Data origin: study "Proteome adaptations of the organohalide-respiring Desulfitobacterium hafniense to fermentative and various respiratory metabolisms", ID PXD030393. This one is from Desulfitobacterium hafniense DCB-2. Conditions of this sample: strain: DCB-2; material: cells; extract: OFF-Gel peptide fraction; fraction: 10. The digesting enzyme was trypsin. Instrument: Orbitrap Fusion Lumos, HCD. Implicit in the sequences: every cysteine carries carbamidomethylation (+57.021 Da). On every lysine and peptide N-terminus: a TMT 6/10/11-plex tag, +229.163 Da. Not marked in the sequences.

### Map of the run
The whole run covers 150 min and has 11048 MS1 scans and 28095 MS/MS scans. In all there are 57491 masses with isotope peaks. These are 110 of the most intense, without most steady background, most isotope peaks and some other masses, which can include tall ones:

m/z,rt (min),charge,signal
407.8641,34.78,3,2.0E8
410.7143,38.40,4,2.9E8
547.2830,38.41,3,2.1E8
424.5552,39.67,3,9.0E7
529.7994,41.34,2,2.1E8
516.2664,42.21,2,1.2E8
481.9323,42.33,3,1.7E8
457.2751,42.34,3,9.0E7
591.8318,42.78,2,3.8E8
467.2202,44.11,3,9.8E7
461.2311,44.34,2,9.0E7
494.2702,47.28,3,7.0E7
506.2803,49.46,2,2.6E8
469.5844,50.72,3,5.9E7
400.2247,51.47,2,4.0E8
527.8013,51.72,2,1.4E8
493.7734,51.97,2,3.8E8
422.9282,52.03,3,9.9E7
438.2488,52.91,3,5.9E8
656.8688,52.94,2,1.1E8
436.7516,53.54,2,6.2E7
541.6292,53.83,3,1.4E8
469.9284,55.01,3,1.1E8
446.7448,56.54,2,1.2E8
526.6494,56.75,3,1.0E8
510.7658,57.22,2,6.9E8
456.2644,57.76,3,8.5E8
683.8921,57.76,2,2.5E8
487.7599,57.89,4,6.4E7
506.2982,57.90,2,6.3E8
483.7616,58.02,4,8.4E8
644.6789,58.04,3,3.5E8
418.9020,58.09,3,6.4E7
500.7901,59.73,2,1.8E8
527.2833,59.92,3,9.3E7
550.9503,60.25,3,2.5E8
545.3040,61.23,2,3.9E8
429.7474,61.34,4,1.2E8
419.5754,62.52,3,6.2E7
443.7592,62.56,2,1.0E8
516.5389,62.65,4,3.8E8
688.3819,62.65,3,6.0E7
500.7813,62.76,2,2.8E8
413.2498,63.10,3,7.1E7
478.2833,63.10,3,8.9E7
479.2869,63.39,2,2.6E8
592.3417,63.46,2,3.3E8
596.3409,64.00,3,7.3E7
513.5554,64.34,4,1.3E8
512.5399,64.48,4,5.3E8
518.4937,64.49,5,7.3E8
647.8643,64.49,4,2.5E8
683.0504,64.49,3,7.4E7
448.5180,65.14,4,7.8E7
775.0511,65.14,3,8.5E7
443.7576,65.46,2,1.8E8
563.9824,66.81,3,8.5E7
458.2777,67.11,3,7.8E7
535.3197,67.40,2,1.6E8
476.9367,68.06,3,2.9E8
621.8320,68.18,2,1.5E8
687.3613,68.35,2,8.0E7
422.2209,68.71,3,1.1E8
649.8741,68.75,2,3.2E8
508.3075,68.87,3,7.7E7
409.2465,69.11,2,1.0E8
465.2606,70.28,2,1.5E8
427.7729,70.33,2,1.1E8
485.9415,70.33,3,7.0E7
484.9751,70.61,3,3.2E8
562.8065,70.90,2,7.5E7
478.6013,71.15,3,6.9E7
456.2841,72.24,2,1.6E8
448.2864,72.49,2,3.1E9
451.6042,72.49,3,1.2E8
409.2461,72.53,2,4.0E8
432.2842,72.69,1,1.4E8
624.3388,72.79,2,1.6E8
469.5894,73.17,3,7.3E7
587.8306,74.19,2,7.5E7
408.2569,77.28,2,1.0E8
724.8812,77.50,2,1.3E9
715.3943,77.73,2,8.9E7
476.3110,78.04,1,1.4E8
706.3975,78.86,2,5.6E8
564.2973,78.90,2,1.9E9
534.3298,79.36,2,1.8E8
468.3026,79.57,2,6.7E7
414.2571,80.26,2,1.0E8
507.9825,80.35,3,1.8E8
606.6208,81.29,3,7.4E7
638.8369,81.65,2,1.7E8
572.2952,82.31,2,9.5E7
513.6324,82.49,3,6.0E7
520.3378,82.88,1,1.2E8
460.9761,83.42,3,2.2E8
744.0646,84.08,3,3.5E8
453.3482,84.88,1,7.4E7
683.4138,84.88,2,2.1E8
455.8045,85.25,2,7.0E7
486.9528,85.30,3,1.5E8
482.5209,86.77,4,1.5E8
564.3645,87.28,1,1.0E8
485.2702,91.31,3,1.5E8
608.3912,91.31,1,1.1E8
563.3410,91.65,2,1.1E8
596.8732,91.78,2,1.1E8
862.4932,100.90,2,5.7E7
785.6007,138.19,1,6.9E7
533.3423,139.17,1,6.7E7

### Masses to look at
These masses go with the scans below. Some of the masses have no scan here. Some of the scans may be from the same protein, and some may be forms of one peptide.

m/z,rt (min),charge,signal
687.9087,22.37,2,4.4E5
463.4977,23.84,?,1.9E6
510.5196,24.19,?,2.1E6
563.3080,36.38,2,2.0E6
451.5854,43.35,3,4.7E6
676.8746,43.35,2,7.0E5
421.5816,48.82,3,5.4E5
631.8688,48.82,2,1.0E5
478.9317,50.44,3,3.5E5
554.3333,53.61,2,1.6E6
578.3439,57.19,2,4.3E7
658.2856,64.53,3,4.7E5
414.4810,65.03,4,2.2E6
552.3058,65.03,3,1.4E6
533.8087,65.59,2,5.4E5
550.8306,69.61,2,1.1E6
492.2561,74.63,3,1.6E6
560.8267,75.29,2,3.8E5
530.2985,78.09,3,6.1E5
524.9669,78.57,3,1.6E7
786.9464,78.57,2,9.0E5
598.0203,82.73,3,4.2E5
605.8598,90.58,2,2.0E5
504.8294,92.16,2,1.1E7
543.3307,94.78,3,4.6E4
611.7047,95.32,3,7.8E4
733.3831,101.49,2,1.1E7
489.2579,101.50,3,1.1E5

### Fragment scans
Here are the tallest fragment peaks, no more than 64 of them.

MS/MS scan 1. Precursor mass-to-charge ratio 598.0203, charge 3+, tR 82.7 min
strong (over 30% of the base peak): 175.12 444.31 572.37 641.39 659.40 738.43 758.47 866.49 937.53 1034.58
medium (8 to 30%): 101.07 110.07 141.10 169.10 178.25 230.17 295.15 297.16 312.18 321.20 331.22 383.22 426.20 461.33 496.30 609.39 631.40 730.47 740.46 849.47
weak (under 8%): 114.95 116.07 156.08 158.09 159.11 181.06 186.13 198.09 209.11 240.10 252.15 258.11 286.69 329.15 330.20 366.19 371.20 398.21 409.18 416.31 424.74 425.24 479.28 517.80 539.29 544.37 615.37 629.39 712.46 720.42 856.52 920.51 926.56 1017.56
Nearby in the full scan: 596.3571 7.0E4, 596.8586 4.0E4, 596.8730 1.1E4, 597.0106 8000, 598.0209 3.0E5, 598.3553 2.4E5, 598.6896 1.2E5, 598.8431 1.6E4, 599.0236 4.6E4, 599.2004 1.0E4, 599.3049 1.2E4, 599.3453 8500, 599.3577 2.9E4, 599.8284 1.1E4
Peak labels:
175.12	y1 +R
312.18	y2 +H
383.22	y3 +A
496.30	y4 +L
609.39	y5 +I
738.43	y6 +E
866.49	y7 +Q
937.53	y8 +A
1034.58	y9 +P
517.80	y9++
331.22	b1 +T
444.31	b2 +L
572.37	b3 +Q
659.40	b4 +S
758.47	b5 +V
926.56	b7 +PA
158.09	y1-NH3
295.15	y2-NH3
366.19	y3-NH3
479.28	y4-NH3
720.42	y6-H2O
849.47	y7-NH3
424.74	y7-H2O++
425.24	y7-NH3++
920.51	y8-NH3
1017.56	y9-NH3
641.39	b4-H2O
740.46	b5-H2O
416.31	a2
544.37	a3
631.40	a4
730.47	a5
141.10	PA-CO internal
169.10	PA internal
209.11	AH internal
240.10	QE-H2O internal
258.11	QE internal
297.16	PAQ internal
329.15	AQE internal
371.20	QEI internal
426.20	PAQE internal
539.29	PAQEI internal
101.07	immonium Q
110.07	immonium H
230.17	whole tag
Rank 1: TLQSVPAQEILAHR
Match confidence: near certain, 99%

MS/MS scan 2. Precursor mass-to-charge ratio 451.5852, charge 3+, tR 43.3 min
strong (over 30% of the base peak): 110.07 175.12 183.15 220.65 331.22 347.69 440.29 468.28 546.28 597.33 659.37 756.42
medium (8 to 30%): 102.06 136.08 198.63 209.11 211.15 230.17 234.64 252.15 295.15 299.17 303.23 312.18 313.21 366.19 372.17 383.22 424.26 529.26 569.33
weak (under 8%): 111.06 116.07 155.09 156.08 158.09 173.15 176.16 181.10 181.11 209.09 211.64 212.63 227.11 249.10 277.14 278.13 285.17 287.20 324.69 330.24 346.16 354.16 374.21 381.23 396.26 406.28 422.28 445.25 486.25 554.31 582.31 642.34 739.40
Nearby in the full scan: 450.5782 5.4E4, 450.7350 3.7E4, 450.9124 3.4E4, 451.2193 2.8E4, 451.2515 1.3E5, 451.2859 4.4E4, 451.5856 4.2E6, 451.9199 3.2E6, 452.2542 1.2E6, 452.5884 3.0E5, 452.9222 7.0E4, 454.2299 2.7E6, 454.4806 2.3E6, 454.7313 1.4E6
Peak labels:
175.12	y1 +R
312.18	y2 +H
383.22	y3 +A
546.28	y4 +Y
659.37	y5 +I
756.42	y6 +P
331.22	b1 +T
468.28	b2 +H
234.64	b2++
597.33	b3 +E
299.17	b3++
347.69	b4++ +P
158.09	y1-NH3
295.15	y2-NH3
366.19	y3-NH3
529.26	y4-NH3
642.34	y5-NH3
739.40	y6-NH3
303.23	a1
440.29	a2
569.33	a3
181.11	AH-CO internal
183.15	PI-CO internal
209.09	EP-H2O internal
209.11	AH internal
211.15	PI internal
227.11	EP internal
372.17	YAH internal
374.21	PIY internal
445.25	PIYA internal
582.31	PIYAH internal
102.06	immonium E
110.07	immonium H
136.08	immonium Y
230.17	whole tag
Rank 1: THEPIYAHR
Match confidence: near certain, 99%

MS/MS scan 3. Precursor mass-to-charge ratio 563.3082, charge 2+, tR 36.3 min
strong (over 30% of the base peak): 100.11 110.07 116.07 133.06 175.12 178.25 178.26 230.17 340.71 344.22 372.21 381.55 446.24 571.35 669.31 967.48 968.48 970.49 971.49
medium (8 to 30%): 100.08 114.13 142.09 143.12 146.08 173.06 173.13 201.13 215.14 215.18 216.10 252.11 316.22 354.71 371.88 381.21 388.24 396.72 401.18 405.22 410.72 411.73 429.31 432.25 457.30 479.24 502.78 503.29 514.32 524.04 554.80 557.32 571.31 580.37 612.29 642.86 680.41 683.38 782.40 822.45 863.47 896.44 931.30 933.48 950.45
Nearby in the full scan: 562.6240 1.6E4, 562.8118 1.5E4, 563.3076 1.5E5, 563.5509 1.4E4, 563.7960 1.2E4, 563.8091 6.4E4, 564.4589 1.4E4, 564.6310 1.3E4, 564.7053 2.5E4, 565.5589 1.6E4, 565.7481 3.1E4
Peak labels:
175.12	y1 +R
612.29	y5
669.31	y6 +G
782.40	y7 +I
344.22	b1 +N
457.30	b2 +I
514.32	b3 +G
571.35	b4 +G
354.71	b5++ +H
822.45	b6 +N
411.73	b6++
401.18	y3-NH3
933.48	b7-H2O
316.22	a1
429.31	a2
554.80	prec-NH3++
252.11	GGH internal
110.07	immonium H
230.17	whole tag
Rank 1: NIGGHNER
Match confidence: near certain, 99%

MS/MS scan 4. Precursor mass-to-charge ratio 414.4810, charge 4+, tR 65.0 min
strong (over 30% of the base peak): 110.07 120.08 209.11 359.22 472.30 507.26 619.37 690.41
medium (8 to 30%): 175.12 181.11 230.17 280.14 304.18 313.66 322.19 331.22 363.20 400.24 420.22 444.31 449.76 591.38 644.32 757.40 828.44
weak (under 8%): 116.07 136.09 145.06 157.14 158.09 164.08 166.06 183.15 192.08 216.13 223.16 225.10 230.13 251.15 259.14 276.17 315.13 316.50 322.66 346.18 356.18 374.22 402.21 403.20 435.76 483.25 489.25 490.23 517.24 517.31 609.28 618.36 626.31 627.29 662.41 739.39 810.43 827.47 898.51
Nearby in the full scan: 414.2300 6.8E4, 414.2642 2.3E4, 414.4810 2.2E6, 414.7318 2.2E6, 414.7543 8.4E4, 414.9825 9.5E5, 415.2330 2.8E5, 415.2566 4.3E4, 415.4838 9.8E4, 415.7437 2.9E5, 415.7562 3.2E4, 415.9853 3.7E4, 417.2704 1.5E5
Peak labels:
175.12	y1 +R
276.17	y2 +T
363.20	y3 +S
420.22	y4 +G
507.26	y5 +S
644.32	y6 +H
322.66	y6++
757.40	y7 +I
828.44	y8 +A
483.25	y9++ +H
359.22	b1 +E
472.30	b2 +L
619.37	b3 +F
690.41	b4 +A
827.47	b5 +H
898.51	b6 +A
449.76	b6++
158.09	y1-NH3
259.14	y2-NH3
346.18	y3-NH3
402.21	y4-H2O
403.20	y4-NH3
489.25	y5-H2O
490.23	y5-NH3
626.31	y6-H2O
627.29	y6-NH3
313.66	y6-H2O++
739.39	y7-H2O
810.43	y8-H2O
331.22	a1
444.31	a2
591.38	a3
662.41	a4
145.06	SG internal
181.11	AH-CO internal
209.11	AH internal
223.16	IH-CO internal
225.10	HS internal
251.15	IH internal
280.14	AHA internal
322.19	HAI internal
356.18	FAH internal
110.07	immonium H
120.08	immonium F
230.17	whole tag
Rank 1: ELFAHAIHSGSTR
Match confidence: near certain, 99%

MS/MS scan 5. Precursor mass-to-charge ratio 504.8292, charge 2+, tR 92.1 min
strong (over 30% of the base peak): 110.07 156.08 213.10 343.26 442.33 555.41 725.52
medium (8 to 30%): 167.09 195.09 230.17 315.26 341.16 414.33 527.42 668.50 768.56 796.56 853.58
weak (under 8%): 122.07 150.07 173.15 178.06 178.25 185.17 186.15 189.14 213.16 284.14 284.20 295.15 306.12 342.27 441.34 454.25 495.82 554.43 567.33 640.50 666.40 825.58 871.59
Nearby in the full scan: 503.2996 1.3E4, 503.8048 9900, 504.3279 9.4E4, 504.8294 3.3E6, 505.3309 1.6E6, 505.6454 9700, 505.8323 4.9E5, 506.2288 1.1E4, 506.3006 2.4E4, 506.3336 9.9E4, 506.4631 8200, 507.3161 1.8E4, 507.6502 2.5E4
Peak labels:
156.08	y1 +H
213.10	y2 +G
284.14	y3 +A
341.16	y4 +G
454.25	y5 +L
567.33	y6 +I
666.40	y7 +V
343.26	b1 +L
442.33	b2 +V
555.41	b3 +I
668.50	b4 +L
725.52	b5 +G
796.56	b6 +A
853.58	b7 +G
195.09	y2-H2O
315.26	a1
414.33	a2
527.42	a3
640.50	a4
768.56	a6
825.58	a7
495.82	prec-H2O++
185.17	VI-CO internal
213.16	VI internal
284.20	ILG internal
110.07	immonium H
230.17	whole tag
Rank 1: LVILGAGH
Match confidence: near certain, 99%

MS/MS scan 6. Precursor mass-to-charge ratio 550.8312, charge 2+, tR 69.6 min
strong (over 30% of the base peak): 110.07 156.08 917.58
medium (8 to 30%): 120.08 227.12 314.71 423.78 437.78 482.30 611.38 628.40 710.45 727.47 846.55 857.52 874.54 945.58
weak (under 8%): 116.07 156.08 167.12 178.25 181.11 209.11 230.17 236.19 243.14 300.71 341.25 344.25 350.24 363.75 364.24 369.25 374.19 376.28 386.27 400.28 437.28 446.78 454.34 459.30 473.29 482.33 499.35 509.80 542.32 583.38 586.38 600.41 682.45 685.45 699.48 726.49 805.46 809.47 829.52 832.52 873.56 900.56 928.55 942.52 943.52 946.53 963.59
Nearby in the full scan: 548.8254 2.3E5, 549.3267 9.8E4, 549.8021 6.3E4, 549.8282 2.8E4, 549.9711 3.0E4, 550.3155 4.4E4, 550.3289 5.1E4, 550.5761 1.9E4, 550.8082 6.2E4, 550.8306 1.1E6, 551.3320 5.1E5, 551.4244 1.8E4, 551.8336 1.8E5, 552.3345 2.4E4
Peak labels:
156.08	y1 +H
227.12	y2 +A
374.19	y3 +F
386.27	b1 +R
628.40	b3 +LE
727.47	b4 +V
364.24	b4++
874.54	b5 +F
437.78	b5++
945.58	b6 +A
473.29	b6++
209.11	y2-H2O
482.33	b2-NH3
611.38	b3-NH3
710.45	b4-NH3
857.52	b5-NH3
928.55	b6-NH3
600.41	a3
699.48	a4
846.55	a5
917.58	a6
542.32	prec-NH3++
243.14	LE internal
110.07	immonium H
120.08	immonium F
230.17	whole tag
Rank 1: RLEVFAH
Match confidence: near certain, 99%

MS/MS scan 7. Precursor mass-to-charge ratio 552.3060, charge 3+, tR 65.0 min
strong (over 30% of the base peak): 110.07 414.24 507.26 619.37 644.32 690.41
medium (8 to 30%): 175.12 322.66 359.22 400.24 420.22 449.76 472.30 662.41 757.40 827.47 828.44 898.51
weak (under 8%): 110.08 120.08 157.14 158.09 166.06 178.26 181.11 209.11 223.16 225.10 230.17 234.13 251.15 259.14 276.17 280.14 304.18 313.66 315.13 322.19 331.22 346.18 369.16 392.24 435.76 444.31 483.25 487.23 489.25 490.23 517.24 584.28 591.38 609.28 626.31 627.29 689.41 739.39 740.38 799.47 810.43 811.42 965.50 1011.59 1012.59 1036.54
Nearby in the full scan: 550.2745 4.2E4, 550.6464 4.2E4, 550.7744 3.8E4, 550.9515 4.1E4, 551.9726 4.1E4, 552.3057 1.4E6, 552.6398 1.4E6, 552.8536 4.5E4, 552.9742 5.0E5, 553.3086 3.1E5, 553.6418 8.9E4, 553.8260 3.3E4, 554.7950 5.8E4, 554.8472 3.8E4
Same neutral mass as scan 4, at another charge and at about the same time. The peaks in common include scan 4's y2, y4, y5, y6, y6++, y7, y8 and y9++.
Peak labels:
175.12	y1 +R
276.17	y2 +T
420.22	y4 +GS
507.26	y5 +S
644.32	y6 +H
322.66	y6++
757.40	y7 +I
828.44	y8 +A
965.50	y9 +H
483.25	y9++
1036.54	y10 +A
359.22	b1 +E
472.30	b2 +L
619.37	b3 +F
690.41	b4 +A
827.47	b5 +H
414.24	b5++
898.51	b6 +A
449.76	b6++
1011.59	b7 +I
158.09	y1-NH3
259.14	y2-NH3
346.18	y3-NH3
489.25	y5-H2O
490.23	y5-NH3
626.31	y6-H2O
627.29	y6-NH3
313.66	y6-H2O++
739.39	y7-H2O
740.38	y7-NH3
810.43	y8-H2O
811.42	y8-NH3
331.22	a1
444.31	a2
591.38	a3
662.41	a4
799.47	a5
181.11	AH-CO internal
209.11	AH internal
223.16	IH-CO internal
225.10	HS internal
251.15	IH internal
280.14	AHA internal
322.19	HAI internal
369.16	HSGS internal
110.07	immonium H
120.08	immonium F
230.17	whole tag
Rank 1: ELFAHAIHSGSTR
Match confidence: near certain, 99%

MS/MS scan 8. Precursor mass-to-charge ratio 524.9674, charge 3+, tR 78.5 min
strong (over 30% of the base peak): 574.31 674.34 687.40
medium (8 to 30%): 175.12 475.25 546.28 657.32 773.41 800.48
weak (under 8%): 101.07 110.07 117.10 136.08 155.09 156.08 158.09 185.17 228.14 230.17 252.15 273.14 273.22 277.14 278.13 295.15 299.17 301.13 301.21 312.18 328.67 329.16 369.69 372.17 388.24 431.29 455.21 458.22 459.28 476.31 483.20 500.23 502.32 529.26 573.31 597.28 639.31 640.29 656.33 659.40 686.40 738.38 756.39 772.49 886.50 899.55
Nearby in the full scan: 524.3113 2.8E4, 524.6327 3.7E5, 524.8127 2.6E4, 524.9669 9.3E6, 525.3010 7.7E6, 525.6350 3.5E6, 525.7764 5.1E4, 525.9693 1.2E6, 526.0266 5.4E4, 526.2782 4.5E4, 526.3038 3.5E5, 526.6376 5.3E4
Peak labels:
175.12	y1 +R
312.18	y2 +H
475.25	y3 +Y
546.28	y4 +A
674.34	y5 +Q
773.41	y6 +V
886.50	y7 +L
301.21	b1 +A
388.24	b2 +S
459.28	b3 +A
574.31	b4 +D
687.40	b5 +L
800.48	b6 +L
899.55	b7 +V
158.09	y1-NH3
295.15	y2-NH3
458.22	y3-NH3
529.26	y4-NH3
657.32	y5-NH3
329.16	y5-NH3++
756.39	y6-NH3
273.22	a1
431.29	a3
659.40	a5
772.49	a6
228.14	VQ internal
273.14	YH-CO internal
299.17	VQA internal
301.13	YH internal
372.17	AYH internal
500.23	QAYH internal
101.07	immonium Q
110.07	immonium H
136.08	immonium Y
230.17	whole tag
Rank 1: ASADLLVQAYHR
Match confidence: near certain, 99%

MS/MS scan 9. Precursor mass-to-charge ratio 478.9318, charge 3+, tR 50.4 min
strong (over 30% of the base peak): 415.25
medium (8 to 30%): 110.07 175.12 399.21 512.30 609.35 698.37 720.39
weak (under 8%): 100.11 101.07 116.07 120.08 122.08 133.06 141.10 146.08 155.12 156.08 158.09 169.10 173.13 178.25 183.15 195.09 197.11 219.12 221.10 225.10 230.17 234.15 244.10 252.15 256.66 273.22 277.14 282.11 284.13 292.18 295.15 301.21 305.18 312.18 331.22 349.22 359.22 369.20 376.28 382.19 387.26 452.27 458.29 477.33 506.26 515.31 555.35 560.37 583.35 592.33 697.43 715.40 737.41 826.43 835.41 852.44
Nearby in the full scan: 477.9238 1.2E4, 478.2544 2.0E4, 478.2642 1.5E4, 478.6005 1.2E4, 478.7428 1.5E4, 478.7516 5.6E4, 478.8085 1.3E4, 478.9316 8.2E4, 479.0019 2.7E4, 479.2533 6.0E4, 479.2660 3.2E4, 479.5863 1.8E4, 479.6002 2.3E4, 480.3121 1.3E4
Peak labels:
175.12	y1 +R
312.18	y2 +H
399.21	y3 +S
609.35	y5 +PL
305.18	y5++
737.41	y6 +Q
852.44	y7 +D
301.21	b1 +A
415.25	b2 +N
583.35	b4 +PA
698.37	b5 +D
826.43	b6 +Q
158.09	y1-NH3
295.15	y2-NH3
382.19	y3-NH3
592.33	y5-NH3
720.39	y6-NH3
835.41	y7-NH3
273.22	a1
387.26	a2
555.35	a4
141.10	PA-CO internal
169.10	PA internal
197.11	SH-CO internal
225.10	SH internal
244.10	DQ internal
284.13	PAD internal
101.07	immonium Q
110.07	immonium H
230.17	whole tag
Rank 1: ANPADQPLSHR
Match confidence: likely, 75%

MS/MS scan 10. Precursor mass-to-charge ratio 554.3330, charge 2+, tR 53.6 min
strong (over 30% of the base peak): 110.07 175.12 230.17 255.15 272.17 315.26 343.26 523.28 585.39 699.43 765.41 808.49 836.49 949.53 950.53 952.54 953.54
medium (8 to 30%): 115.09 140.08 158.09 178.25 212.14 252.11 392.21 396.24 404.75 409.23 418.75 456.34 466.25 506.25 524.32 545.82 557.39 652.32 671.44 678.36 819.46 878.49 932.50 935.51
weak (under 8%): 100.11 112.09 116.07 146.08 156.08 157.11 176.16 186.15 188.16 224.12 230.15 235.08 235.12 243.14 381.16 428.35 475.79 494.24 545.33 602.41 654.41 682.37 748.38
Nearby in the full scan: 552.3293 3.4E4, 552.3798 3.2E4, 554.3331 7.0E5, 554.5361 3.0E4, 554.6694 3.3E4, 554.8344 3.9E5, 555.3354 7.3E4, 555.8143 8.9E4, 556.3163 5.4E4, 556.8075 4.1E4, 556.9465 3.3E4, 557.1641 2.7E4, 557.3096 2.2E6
Peak labels:
175.12	y1 +R
272.17	y2 +P
409.23	y3 +H
523.28	y4 +N
652.32	y5 +E
765.41	y6 +L
343.26	b1 +I
456.34	b2 +L
585.39	b3 +E
699.43	b4 +N
836.49	b5 +H
418.75	b5++
157.11	y1-H2O
158.09	y1-NH3
255.15	y2-NH3
392.21	y3-NH3
506.25	y4-NH3
748.38	y6-NH3
819.46	b5-NH3
315.26	a1
428.35	a2
557.39	a3
671.44	a4
808.49	a5
545.33	prec-H2O++
545.82	prec-NH3++
224.12	NH-CO internal
235.12	HP internal
243.14	LE internal
252.11	NH internal
381.16	ENH internal
494.24	LENH internal
110.07	immonium H
112.09	immonium R-NH3
230.17	whole tag
Rank 1: ILENHPR
Match confidence: near certain, 99%

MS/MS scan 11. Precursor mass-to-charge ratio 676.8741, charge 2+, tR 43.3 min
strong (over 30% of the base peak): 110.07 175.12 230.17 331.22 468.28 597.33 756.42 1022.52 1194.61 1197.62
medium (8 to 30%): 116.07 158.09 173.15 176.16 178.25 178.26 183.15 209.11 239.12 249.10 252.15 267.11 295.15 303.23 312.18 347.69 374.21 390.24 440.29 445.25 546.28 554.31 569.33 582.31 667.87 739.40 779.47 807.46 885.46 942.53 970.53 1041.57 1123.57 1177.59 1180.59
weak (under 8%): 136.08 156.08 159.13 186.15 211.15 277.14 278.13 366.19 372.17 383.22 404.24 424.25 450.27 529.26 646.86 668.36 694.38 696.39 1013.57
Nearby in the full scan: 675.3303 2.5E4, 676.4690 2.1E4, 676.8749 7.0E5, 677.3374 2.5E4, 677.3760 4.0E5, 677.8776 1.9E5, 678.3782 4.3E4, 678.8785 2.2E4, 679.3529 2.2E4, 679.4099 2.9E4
Same neutral mass as scan 2, in a different charge state and at about the same time. The peaks in common include that scan's b2, b3, b4++, y1, y2, y3, y4 and y6.
Peak labels:
175.12	y1 +R
312.18	y2 +H
383.22	y3 +A
546.28	y4 +Y
756.42	y6 +PI
885.46	y7 +E
1022.52	y8 +H
331.22	b1 +T
468.28	b2 +H
597.33	b3 +E
694.38	b4 +P
347.69	b4++
807.46	b5 +I
404.24	b5++
970.53	b6 +Y
1041.57	b7 +A
158.09	y1-NH3
295.15	y2-NH3
366.19	y3-NH3
529.26	y4-NH3
739.40	y6-NH3
450.27	b2-H2O
303.23	a1
440.29	a2
569.33	a3
779.47	a5
942.53	a6
1013.57	a7
667.87	prec-H2O++
668.36	prec-NH3++
183.15	PI-CO internal
209.11	AH internal
211.15	PI internal
239.12	HE-CO internal
249.10	HE-H2O internal
267.11	HE internal
372.17	YAH internal
374.21	PIY internal
445.25	PIYA internal
582.31	PIYAH internal
110.07	immonium H
136.08	immonium Y
230.17	whole tag
Rank 1: THEPIYAHR
Match confidence: near certain, 99%

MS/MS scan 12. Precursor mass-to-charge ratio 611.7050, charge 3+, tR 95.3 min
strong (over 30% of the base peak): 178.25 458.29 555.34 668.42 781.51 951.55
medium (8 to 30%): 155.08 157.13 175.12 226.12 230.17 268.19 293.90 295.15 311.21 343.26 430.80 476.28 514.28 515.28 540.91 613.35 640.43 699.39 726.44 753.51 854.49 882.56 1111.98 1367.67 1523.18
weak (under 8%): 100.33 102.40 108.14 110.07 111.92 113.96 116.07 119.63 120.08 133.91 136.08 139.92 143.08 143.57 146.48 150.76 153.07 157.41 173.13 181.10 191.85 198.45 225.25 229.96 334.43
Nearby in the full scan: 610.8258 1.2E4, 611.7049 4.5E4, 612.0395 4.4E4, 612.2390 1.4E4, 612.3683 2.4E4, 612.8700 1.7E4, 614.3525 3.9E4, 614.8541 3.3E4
Peak labels:
175.12	y1 +R
514.28	y4 +TTH
613.35	y5 +V
726.44	y6 +I
854.49	y8 +GA
951.55	y9 +P
476.28	y9++
343.26	b1 +I
458.29	b2 +N(+0.98)
555.34	b3 +P
668.42	b4 +I
781.51	b5 +L
882.56	b6 +T
295.15	y2-NH3
640.43	a4
753.51	a5
155.08	PG internal
226.12	PGA internal
110.07	immonium H
230.17	whole tag
Rank 1: IN(+0.98)PILTPGAIVTTHR
Match confidence: near certain, 99%

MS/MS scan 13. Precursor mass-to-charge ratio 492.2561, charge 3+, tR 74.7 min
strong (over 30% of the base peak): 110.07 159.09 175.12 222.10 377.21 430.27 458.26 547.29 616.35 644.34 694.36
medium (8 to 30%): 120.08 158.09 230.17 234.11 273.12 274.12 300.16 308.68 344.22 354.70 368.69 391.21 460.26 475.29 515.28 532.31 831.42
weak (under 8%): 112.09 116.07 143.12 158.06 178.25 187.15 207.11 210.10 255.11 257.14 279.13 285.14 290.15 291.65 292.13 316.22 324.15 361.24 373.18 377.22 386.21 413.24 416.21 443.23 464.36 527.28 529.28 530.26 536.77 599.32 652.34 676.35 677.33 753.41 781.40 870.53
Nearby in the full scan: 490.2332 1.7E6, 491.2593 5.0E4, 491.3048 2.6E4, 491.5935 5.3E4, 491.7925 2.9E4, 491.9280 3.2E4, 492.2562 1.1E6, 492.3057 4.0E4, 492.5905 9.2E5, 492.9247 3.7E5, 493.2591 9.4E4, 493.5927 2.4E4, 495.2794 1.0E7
Peak labels:
175.12	y1 +R
290.15	y2 +D
460.26	y4 +GL
547.29	y5 +S
694.36	y6 +F
831.42	y7 +H
416.21	y7++
344.22	b1 +N
458.26	b2 +N
644.34	b3 +W
781.40	b4 +H
391.21	b4++
536.77	b7++ +FSG
158.09	y1-NH3
273.12	y2-NH3
386.21	y3-NH3
443.23	y4-NH3
529.28	y5-H2O
530.26	y5-NH3
676.35	y6-H2O
677.33	y6-NH3
316.22	a1
430.27	a2
616.35	a3
753.41	a4
257.14	HF-CO internal
274.12	FSG-H2O internal
285.14	HF internal
292.13	FSG internal
324.15	WH internal
373.18	SGLD internal
110.07	immonium H
112.09	immonium R-NH3
120.08	immonium F
159.09	immonium W
230.17	whole tag
Rank 1: NNWHFSGLDR
Match confidence: near certain, 99%

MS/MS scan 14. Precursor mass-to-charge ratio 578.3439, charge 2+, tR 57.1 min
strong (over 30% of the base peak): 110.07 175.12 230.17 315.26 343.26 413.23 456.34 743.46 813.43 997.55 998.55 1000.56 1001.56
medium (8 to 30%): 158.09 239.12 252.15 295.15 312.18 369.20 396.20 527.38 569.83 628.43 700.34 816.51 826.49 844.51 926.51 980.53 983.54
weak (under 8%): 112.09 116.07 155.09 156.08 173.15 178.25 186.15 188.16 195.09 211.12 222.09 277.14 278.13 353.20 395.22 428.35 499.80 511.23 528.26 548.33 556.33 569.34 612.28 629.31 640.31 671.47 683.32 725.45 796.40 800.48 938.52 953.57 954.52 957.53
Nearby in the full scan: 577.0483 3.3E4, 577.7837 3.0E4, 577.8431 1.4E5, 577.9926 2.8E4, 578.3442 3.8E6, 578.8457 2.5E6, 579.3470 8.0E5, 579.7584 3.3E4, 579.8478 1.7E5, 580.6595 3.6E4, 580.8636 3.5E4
Peak labels:
175.12	y1 +R
312.18	y2 +H
413.23	y3 +T
528.26	y4 +D
629.31	y5 +T
700.34	y6 +A
813.43	y7 +I
343.26	b1 +L
456.34	b2 +I
527.38	b3 +A
628.43	b4 +T
743.46	b5 +D
844.51	b6 +T
158.09	y1-NH3
295.15	y2-NH3
395.22	y3-H2O
396.20	y3-NH3
511.23	y4-NH3
612.28	y5-NH3
683.32	y6-NH3
796.40	y7-NH3
725.45	b5-H2O
826.49	b6-H2O
315.26	a1
428.35	a2
816.51	a6
569.34	prec-H2O++
569.83	prec-NH3++
211.12	TH-CO internal
239.12	TH internal
110.07	immonium H
112.09	immonium R-NH3
230.17	whole tag
Rank 1: LIATDTHR
Match confidence: near certain, 99%

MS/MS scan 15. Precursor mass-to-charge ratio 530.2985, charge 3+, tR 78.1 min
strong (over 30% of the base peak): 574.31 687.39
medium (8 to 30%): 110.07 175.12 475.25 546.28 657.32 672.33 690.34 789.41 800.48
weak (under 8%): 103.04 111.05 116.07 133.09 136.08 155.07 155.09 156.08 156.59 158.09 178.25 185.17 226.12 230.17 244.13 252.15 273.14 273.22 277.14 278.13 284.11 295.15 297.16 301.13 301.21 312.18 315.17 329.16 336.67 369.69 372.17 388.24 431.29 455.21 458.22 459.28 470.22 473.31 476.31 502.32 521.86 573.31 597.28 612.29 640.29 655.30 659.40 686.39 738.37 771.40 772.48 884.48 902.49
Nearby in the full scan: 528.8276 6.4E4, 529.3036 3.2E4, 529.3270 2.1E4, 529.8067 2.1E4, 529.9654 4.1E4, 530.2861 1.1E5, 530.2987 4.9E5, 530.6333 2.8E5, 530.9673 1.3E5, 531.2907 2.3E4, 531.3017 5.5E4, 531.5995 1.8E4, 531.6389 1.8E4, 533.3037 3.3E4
Peak labels: no ion series assigned
Rank 1: no peptide assigned

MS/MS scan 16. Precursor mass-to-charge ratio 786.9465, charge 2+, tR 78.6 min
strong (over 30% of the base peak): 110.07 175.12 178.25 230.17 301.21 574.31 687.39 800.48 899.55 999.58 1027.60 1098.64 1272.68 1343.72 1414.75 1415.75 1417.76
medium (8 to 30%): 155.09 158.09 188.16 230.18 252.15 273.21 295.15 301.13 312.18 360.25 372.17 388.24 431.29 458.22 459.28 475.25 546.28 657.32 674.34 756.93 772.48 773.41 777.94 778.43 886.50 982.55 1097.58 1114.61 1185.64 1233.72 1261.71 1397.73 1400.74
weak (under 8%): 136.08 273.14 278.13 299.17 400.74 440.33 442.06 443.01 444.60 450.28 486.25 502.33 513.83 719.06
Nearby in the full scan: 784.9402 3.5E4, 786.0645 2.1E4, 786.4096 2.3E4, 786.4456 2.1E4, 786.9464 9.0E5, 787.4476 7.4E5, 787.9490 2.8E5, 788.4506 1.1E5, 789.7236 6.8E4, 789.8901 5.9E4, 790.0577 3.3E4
Same neutral mass as scan 8, in a different charge state and at about the same time. Recurring here: scan 8's b7, y1, y2, y3, y4, y5, y6 and y7.
Peak labels:
175.12	y1 +R
312.18	y2 +H
475.25	y3 +Y
546.28	y4 +A
674.34	y5 +Q
773.41	y6 +V
886.50	y7 +L
999.58	y8 +L
1114.61	y9 +D
1185.64	y10 +A
1272.68	y11 +S
301.21	b1 +A
388.24	b2 +S
459.28	b3 +A
574.31	b4 +D
687.39	b5 +L
800.48	b6 +L
899.55	b7 +V
1027.60	b8 +Q
1098.64	b9 +A
1261.71	b10 +Y
158.09	y1-NH3
295.15	y2-NH3
458.22	y3-NH3
657.32	y5-NH3
982.55	y8-NH3
1097.58	y9-NH3
273.21	a1
360.25	a2
431.29	a3
772.48	a6
1233.72	a10
777.94	prec-H2O++
778.43	prec-NH3++
273.14	YH-CO internal
299.17	VQA internal
301.13	YH internal
372.17	AYH internal
110.07	immonium H
136.08	immonium Y
230.17	whole tag
Rank 1: ASADLLVQAYHR
Match confidence: near certain, 99%

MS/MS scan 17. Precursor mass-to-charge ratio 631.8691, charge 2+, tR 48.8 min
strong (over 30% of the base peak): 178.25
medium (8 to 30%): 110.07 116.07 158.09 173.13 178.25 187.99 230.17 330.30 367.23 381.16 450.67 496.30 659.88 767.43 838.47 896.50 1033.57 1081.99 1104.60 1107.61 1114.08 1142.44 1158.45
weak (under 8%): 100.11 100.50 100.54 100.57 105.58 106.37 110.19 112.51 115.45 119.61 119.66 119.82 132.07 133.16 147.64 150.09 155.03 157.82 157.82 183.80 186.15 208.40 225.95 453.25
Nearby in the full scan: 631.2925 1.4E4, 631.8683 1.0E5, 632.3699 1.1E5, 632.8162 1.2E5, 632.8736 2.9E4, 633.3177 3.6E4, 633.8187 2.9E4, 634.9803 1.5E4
Peak labels:
496.30	y4
896.50	y8
367.23	b1 +H
767.43	b5
838.47	b6 +A
158.09	y1-NH3
110.07	immonium H
230.17	whole tag
Rank 1: HISAEAHLR
Match confidence: very likely, 90%

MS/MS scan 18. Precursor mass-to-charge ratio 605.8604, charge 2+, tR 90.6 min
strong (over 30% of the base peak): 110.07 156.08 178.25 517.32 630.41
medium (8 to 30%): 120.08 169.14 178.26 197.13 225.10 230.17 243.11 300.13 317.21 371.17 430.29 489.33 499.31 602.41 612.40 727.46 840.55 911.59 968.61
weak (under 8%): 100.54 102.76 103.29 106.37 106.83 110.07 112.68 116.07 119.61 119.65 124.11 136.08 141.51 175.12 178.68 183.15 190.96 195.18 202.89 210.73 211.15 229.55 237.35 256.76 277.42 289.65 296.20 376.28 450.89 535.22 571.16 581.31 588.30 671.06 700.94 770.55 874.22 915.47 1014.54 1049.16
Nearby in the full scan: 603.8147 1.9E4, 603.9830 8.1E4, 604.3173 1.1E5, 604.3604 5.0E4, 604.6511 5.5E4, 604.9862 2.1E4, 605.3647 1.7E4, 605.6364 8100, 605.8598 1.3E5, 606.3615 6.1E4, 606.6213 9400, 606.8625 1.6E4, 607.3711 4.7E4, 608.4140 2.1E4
Peak labels:
156.08	y1 +H
243.11	y2 +S
300.13	y3 +G
371.17	y4 +A
581.31	y6 +PL
317.21	b1 +S
430.29	b2 +L
517.32	b3 +S
630.41	b4 +L
727.46	b5 +P
840.55	b6 +L
911.59	b7 +A
968.61	b8 +G
225.10	y2-H2O
499.31	b3-H2O
612.40	b4-H2O
489.33	a3
602.41	a4
183.15	LP-CO internal
211.15	LP internal
110.07	immonium H
230.17	whole tag
Rank 1: SLSLPLAGSH
Match confidence: near certain, 99%

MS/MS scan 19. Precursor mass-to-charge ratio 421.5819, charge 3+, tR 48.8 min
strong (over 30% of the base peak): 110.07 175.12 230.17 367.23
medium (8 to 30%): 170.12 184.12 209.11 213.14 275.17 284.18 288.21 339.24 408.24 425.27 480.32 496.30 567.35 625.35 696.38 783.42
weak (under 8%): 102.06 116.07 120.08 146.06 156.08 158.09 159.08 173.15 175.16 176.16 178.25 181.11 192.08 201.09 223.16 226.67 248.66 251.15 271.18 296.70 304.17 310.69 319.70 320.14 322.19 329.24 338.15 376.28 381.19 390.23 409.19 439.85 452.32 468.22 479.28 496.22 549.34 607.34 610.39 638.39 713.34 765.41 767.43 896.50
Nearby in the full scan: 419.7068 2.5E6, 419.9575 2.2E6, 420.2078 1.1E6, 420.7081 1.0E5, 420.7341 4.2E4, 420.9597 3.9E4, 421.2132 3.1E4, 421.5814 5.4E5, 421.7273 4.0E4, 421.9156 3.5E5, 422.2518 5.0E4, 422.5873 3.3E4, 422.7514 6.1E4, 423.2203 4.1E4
The same neutral mass as scan 17, in a different charge state and at about the same time. The peaks in common include scan 17's b1, b5, y4 and y8.
Peak labels:
175.12	y1 +R
288.21	y2 +L
425.27	y3 +H
213.14	y3++
496.30	y4 +A
248.66	y4++
625.35	y5 +E
696.38	y6 +A
783.42	y7 +S
896.50	y8 +I
367.23	b1 +H
184.12	b1++
480.32	b2 +I
567.35	b3 +S
284.18	b3++
638.39	b4 +A
319.70	b4++
767.43	b5 +E
158.09	y1-NH3
271.18	y2-NH3
408.24	y3-NH3
479.28	y4-NH3
607.34	y5-H2O
304.17	y5-H2O++
765.41	y7-H2O
549.34	b3-H2O
275.17	b3-H2O++
310.69	b4-H2O++
339.24	a1
452.32	a2
610.39	a4
159.08	SA internal
181.11	AH-CO internal
201.09	AE internal
209.11	AH internal
223.16	HL-CO internal
251.15	HL internal
320.14	EAH-H2O internal
322.19	AHL internal
338.15	EAH internal
409.19	AEAH internal
102.06	immonium E
110.07	immonium H
230.17	whole tag
Rank 1: HISAEAHLR
Match confidence: near certain, 99%

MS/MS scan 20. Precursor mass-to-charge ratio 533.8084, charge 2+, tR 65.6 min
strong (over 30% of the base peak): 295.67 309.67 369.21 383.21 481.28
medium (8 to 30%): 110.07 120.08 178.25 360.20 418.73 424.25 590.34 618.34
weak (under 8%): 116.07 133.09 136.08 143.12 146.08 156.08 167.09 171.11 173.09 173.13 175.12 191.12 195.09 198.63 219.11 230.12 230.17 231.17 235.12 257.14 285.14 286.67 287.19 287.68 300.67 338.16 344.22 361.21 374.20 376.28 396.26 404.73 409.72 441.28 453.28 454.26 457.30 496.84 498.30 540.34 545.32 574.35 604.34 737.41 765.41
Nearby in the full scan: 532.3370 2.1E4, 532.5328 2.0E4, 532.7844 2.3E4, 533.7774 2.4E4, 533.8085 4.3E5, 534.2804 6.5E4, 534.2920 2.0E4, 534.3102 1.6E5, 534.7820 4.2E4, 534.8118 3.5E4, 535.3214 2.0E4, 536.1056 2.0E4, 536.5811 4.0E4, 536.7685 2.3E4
Peak labels:
231.17	y2 +VL
287.19	b1 +G
424.25	b2 +H
481.28	b3 +G
618.34	b4 +H
309.67	b4++
765.41	b5 +F
383.21	b5++
418.73	b6++ +A
300.67	b4-H2O++
374.20	b5-H2O++
409.72	b6-H2O++
396.26	a2
453.28	a3
590.34	a4
737.41	a5
143.12	AV-CO internal
167.09	HG-CO internal
171.11	AV internal
191.12	FA-CO internal
195.09	HG internal
219.11	FA internal
257.14	HF-CO internal
285.14	HF internal
110.07	immonium H
120.08	immonium F
230.17	whole tag
Rank 1: GHGHFAVL
Match confidence: very likely, 95%

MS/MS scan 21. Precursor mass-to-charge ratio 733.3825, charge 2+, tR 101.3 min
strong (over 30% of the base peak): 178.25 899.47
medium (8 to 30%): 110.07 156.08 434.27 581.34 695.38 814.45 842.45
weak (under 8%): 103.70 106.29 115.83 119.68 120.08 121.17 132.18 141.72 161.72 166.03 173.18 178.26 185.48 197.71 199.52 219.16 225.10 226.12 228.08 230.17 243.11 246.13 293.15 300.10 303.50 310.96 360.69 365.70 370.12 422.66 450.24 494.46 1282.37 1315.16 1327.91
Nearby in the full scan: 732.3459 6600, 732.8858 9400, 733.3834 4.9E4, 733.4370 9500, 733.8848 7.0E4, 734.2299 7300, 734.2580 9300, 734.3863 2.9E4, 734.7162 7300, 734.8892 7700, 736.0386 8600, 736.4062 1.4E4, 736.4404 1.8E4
Peak labels:
156.08	y1 +H
243.11	y2 +S
434.27	b2 +GF
581.34	b3 +F
695.38	b4 +N
842.45	b5 +F
899.47	b6 +G
225.10	y2-H2O
814.45	a5
110.07	immonium H
120.08	immonium F
230.17	whole tag
Rank 1: GFFNFGPQVSH
Match confidence: near certain, 99%

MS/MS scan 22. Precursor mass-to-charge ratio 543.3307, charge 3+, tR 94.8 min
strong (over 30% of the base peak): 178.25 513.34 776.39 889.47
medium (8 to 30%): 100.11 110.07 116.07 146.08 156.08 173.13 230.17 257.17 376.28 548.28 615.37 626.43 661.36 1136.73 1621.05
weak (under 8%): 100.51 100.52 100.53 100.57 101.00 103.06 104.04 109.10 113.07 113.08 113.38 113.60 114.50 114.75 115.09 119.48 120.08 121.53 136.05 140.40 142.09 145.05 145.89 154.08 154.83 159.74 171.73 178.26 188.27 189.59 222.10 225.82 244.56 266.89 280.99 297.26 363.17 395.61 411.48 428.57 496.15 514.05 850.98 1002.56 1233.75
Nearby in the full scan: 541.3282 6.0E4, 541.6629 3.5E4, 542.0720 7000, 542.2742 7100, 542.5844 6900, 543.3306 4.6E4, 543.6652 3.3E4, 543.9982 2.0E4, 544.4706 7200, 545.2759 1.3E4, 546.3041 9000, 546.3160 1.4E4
Peak labels:
376.28	y1 +K
513.34	y2 +H
257.17	y2++
626.43	y3 +I
548.28	b3 +CSA
661.36	b4 +I
776.39	b5 +D
889.47	b6 +L
1002.56	b7 +I
110.07	immonium H
230.17	whole tag
Rank 1: CSAIDLIIHK
Match confidence: near certain, 99%

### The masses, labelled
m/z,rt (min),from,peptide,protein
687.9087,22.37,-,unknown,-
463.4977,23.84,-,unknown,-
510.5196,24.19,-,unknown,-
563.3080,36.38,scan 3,NIGGHNER,"dTDP-glucose 4,6-dehydratase (B8FVR9)"
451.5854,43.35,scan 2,THEPIYAHR,"PAS modulated sigma54 specific transcriptional regulator, Fis family (B8FYS1)"
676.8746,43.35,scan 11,THEPIYAHR,"PAS modulated sigma54 specific transcriptional regulator, Fis family (B8FYS1)"
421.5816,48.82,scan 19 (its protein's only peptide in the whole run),HISAEAHLR,Glycyl-radical enzyme activating protein family (B8G189) (rests on one peptide)
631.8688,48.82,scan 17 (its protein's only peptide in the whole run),HISAEAHLR,Glycyl-radical enzyme activating protein family (B8G189) (rests on one peptide)
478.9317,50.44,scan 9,ANPADQPLSHR (uncertain),-
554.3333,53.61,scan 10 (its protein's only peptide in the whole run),ILENHPR,"Transcriptional regulator, Crp/Fnr family (B8G033) (rests on one peptide)"
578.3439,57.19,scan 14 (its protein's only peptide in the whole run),LIATDTHR,Beta sliding clamp (B8FXW7) (rests on one peptide)
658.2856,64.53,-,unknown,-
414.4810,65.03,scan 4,ELFAHAIHSGSTR,"PAS modulated sigma54 specific transcriptional regulator, Fis family (B8FYS1)"
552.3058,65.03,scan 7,ELFAHAIHSGSTR,"PAS modulated sigma54 specific transcriptional regulator, Fis family (B8FYS1)"
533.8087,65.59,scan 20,GHGHFAVL,Xanthine dehydrogenase (B8G0A0)
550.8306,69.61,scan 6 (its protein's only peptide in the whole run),RLEVFAH,Dihydropteroate synthase DHPS (B8FZU4) (rests on one peptide)
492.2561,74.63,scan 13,NNWHFSGLDR,Probable butyrate:acetyl-CoA coenzyme A-transferase (B8FXG2)
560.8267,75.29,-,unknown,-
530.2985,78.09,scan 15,unknown,-
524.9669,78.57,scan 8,ASADLLVQAYHR,"dTDP-glucose 4,6-dehydratase (B8FVR9)"
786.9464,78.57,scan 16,ASADLLVQAYHR,"dTDP-glucose 4,6-dehydratase (B8FVR9)"
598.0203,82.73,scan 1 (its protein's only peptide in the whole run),TLQSVPAQEILAHR,"RarD protein, DMT superfamily transporter (B8FTB4) (rests on one peptide)"
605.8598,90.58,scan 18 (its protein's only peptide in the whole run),SLSLPLAGSH,"Transcriptional regulator, CdaR (B8FUW6) (rests on one peptide)"
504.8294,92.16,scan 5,LVILGAGH,Xanthine dehydrogenase (B8G0A0)
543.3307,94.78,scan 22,CSAIDLIIHK,"dTDP-glucose 4,6-dehydratase (B8FVR9)"
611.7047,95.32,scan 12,IN(+0.98)PILTPGAIVTTHR,Probable butyrate:acetyl-CoA coenzyme A-transferase (B8FXG2)
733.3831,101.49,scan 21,GFFNFGPQVSH,Probable butyrate:acetyl-CoA coenzyme A-transferase (B8FXG2)
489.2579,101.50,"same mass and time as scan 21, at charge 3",GFFNFGPQVSH,Probable butyrate:acetyl-CoA coenzyme A-transferase (B8FXG2)

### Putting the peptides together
- Scans 2, 4, 7 and 11: 2 peptides of PAS modulated sigma54 specific transcriptional regulator, Fis family (Dhaf_2971, B8FYS1). These scans cover residues 78-86 and 191-203 of its 465 residues.
- Scans 3, 8, 16 and 22: 3 peptides of dTDP-glucose 4,6-dehydratase (Dhaf_4468, B8FVR9). These scans cover residues 158-169, 226-235 and 243-250 of its 337 residues.
- Scans 5 and 20: 2 peptides of Xanthine dehydrogenase (Dhaf_3138, B8G0A0). These scans cover residues 175-182 and 212-219 of its 398 residues.
- Scans 12, 13 and 21: 3 peptides of Probable butyrate:acetyl-CoA coenzyme A-transferase (Dhaf_2858, B8FXG2). These scans cover residues 80-89, 131-141 and 376-390 of its 446 residues.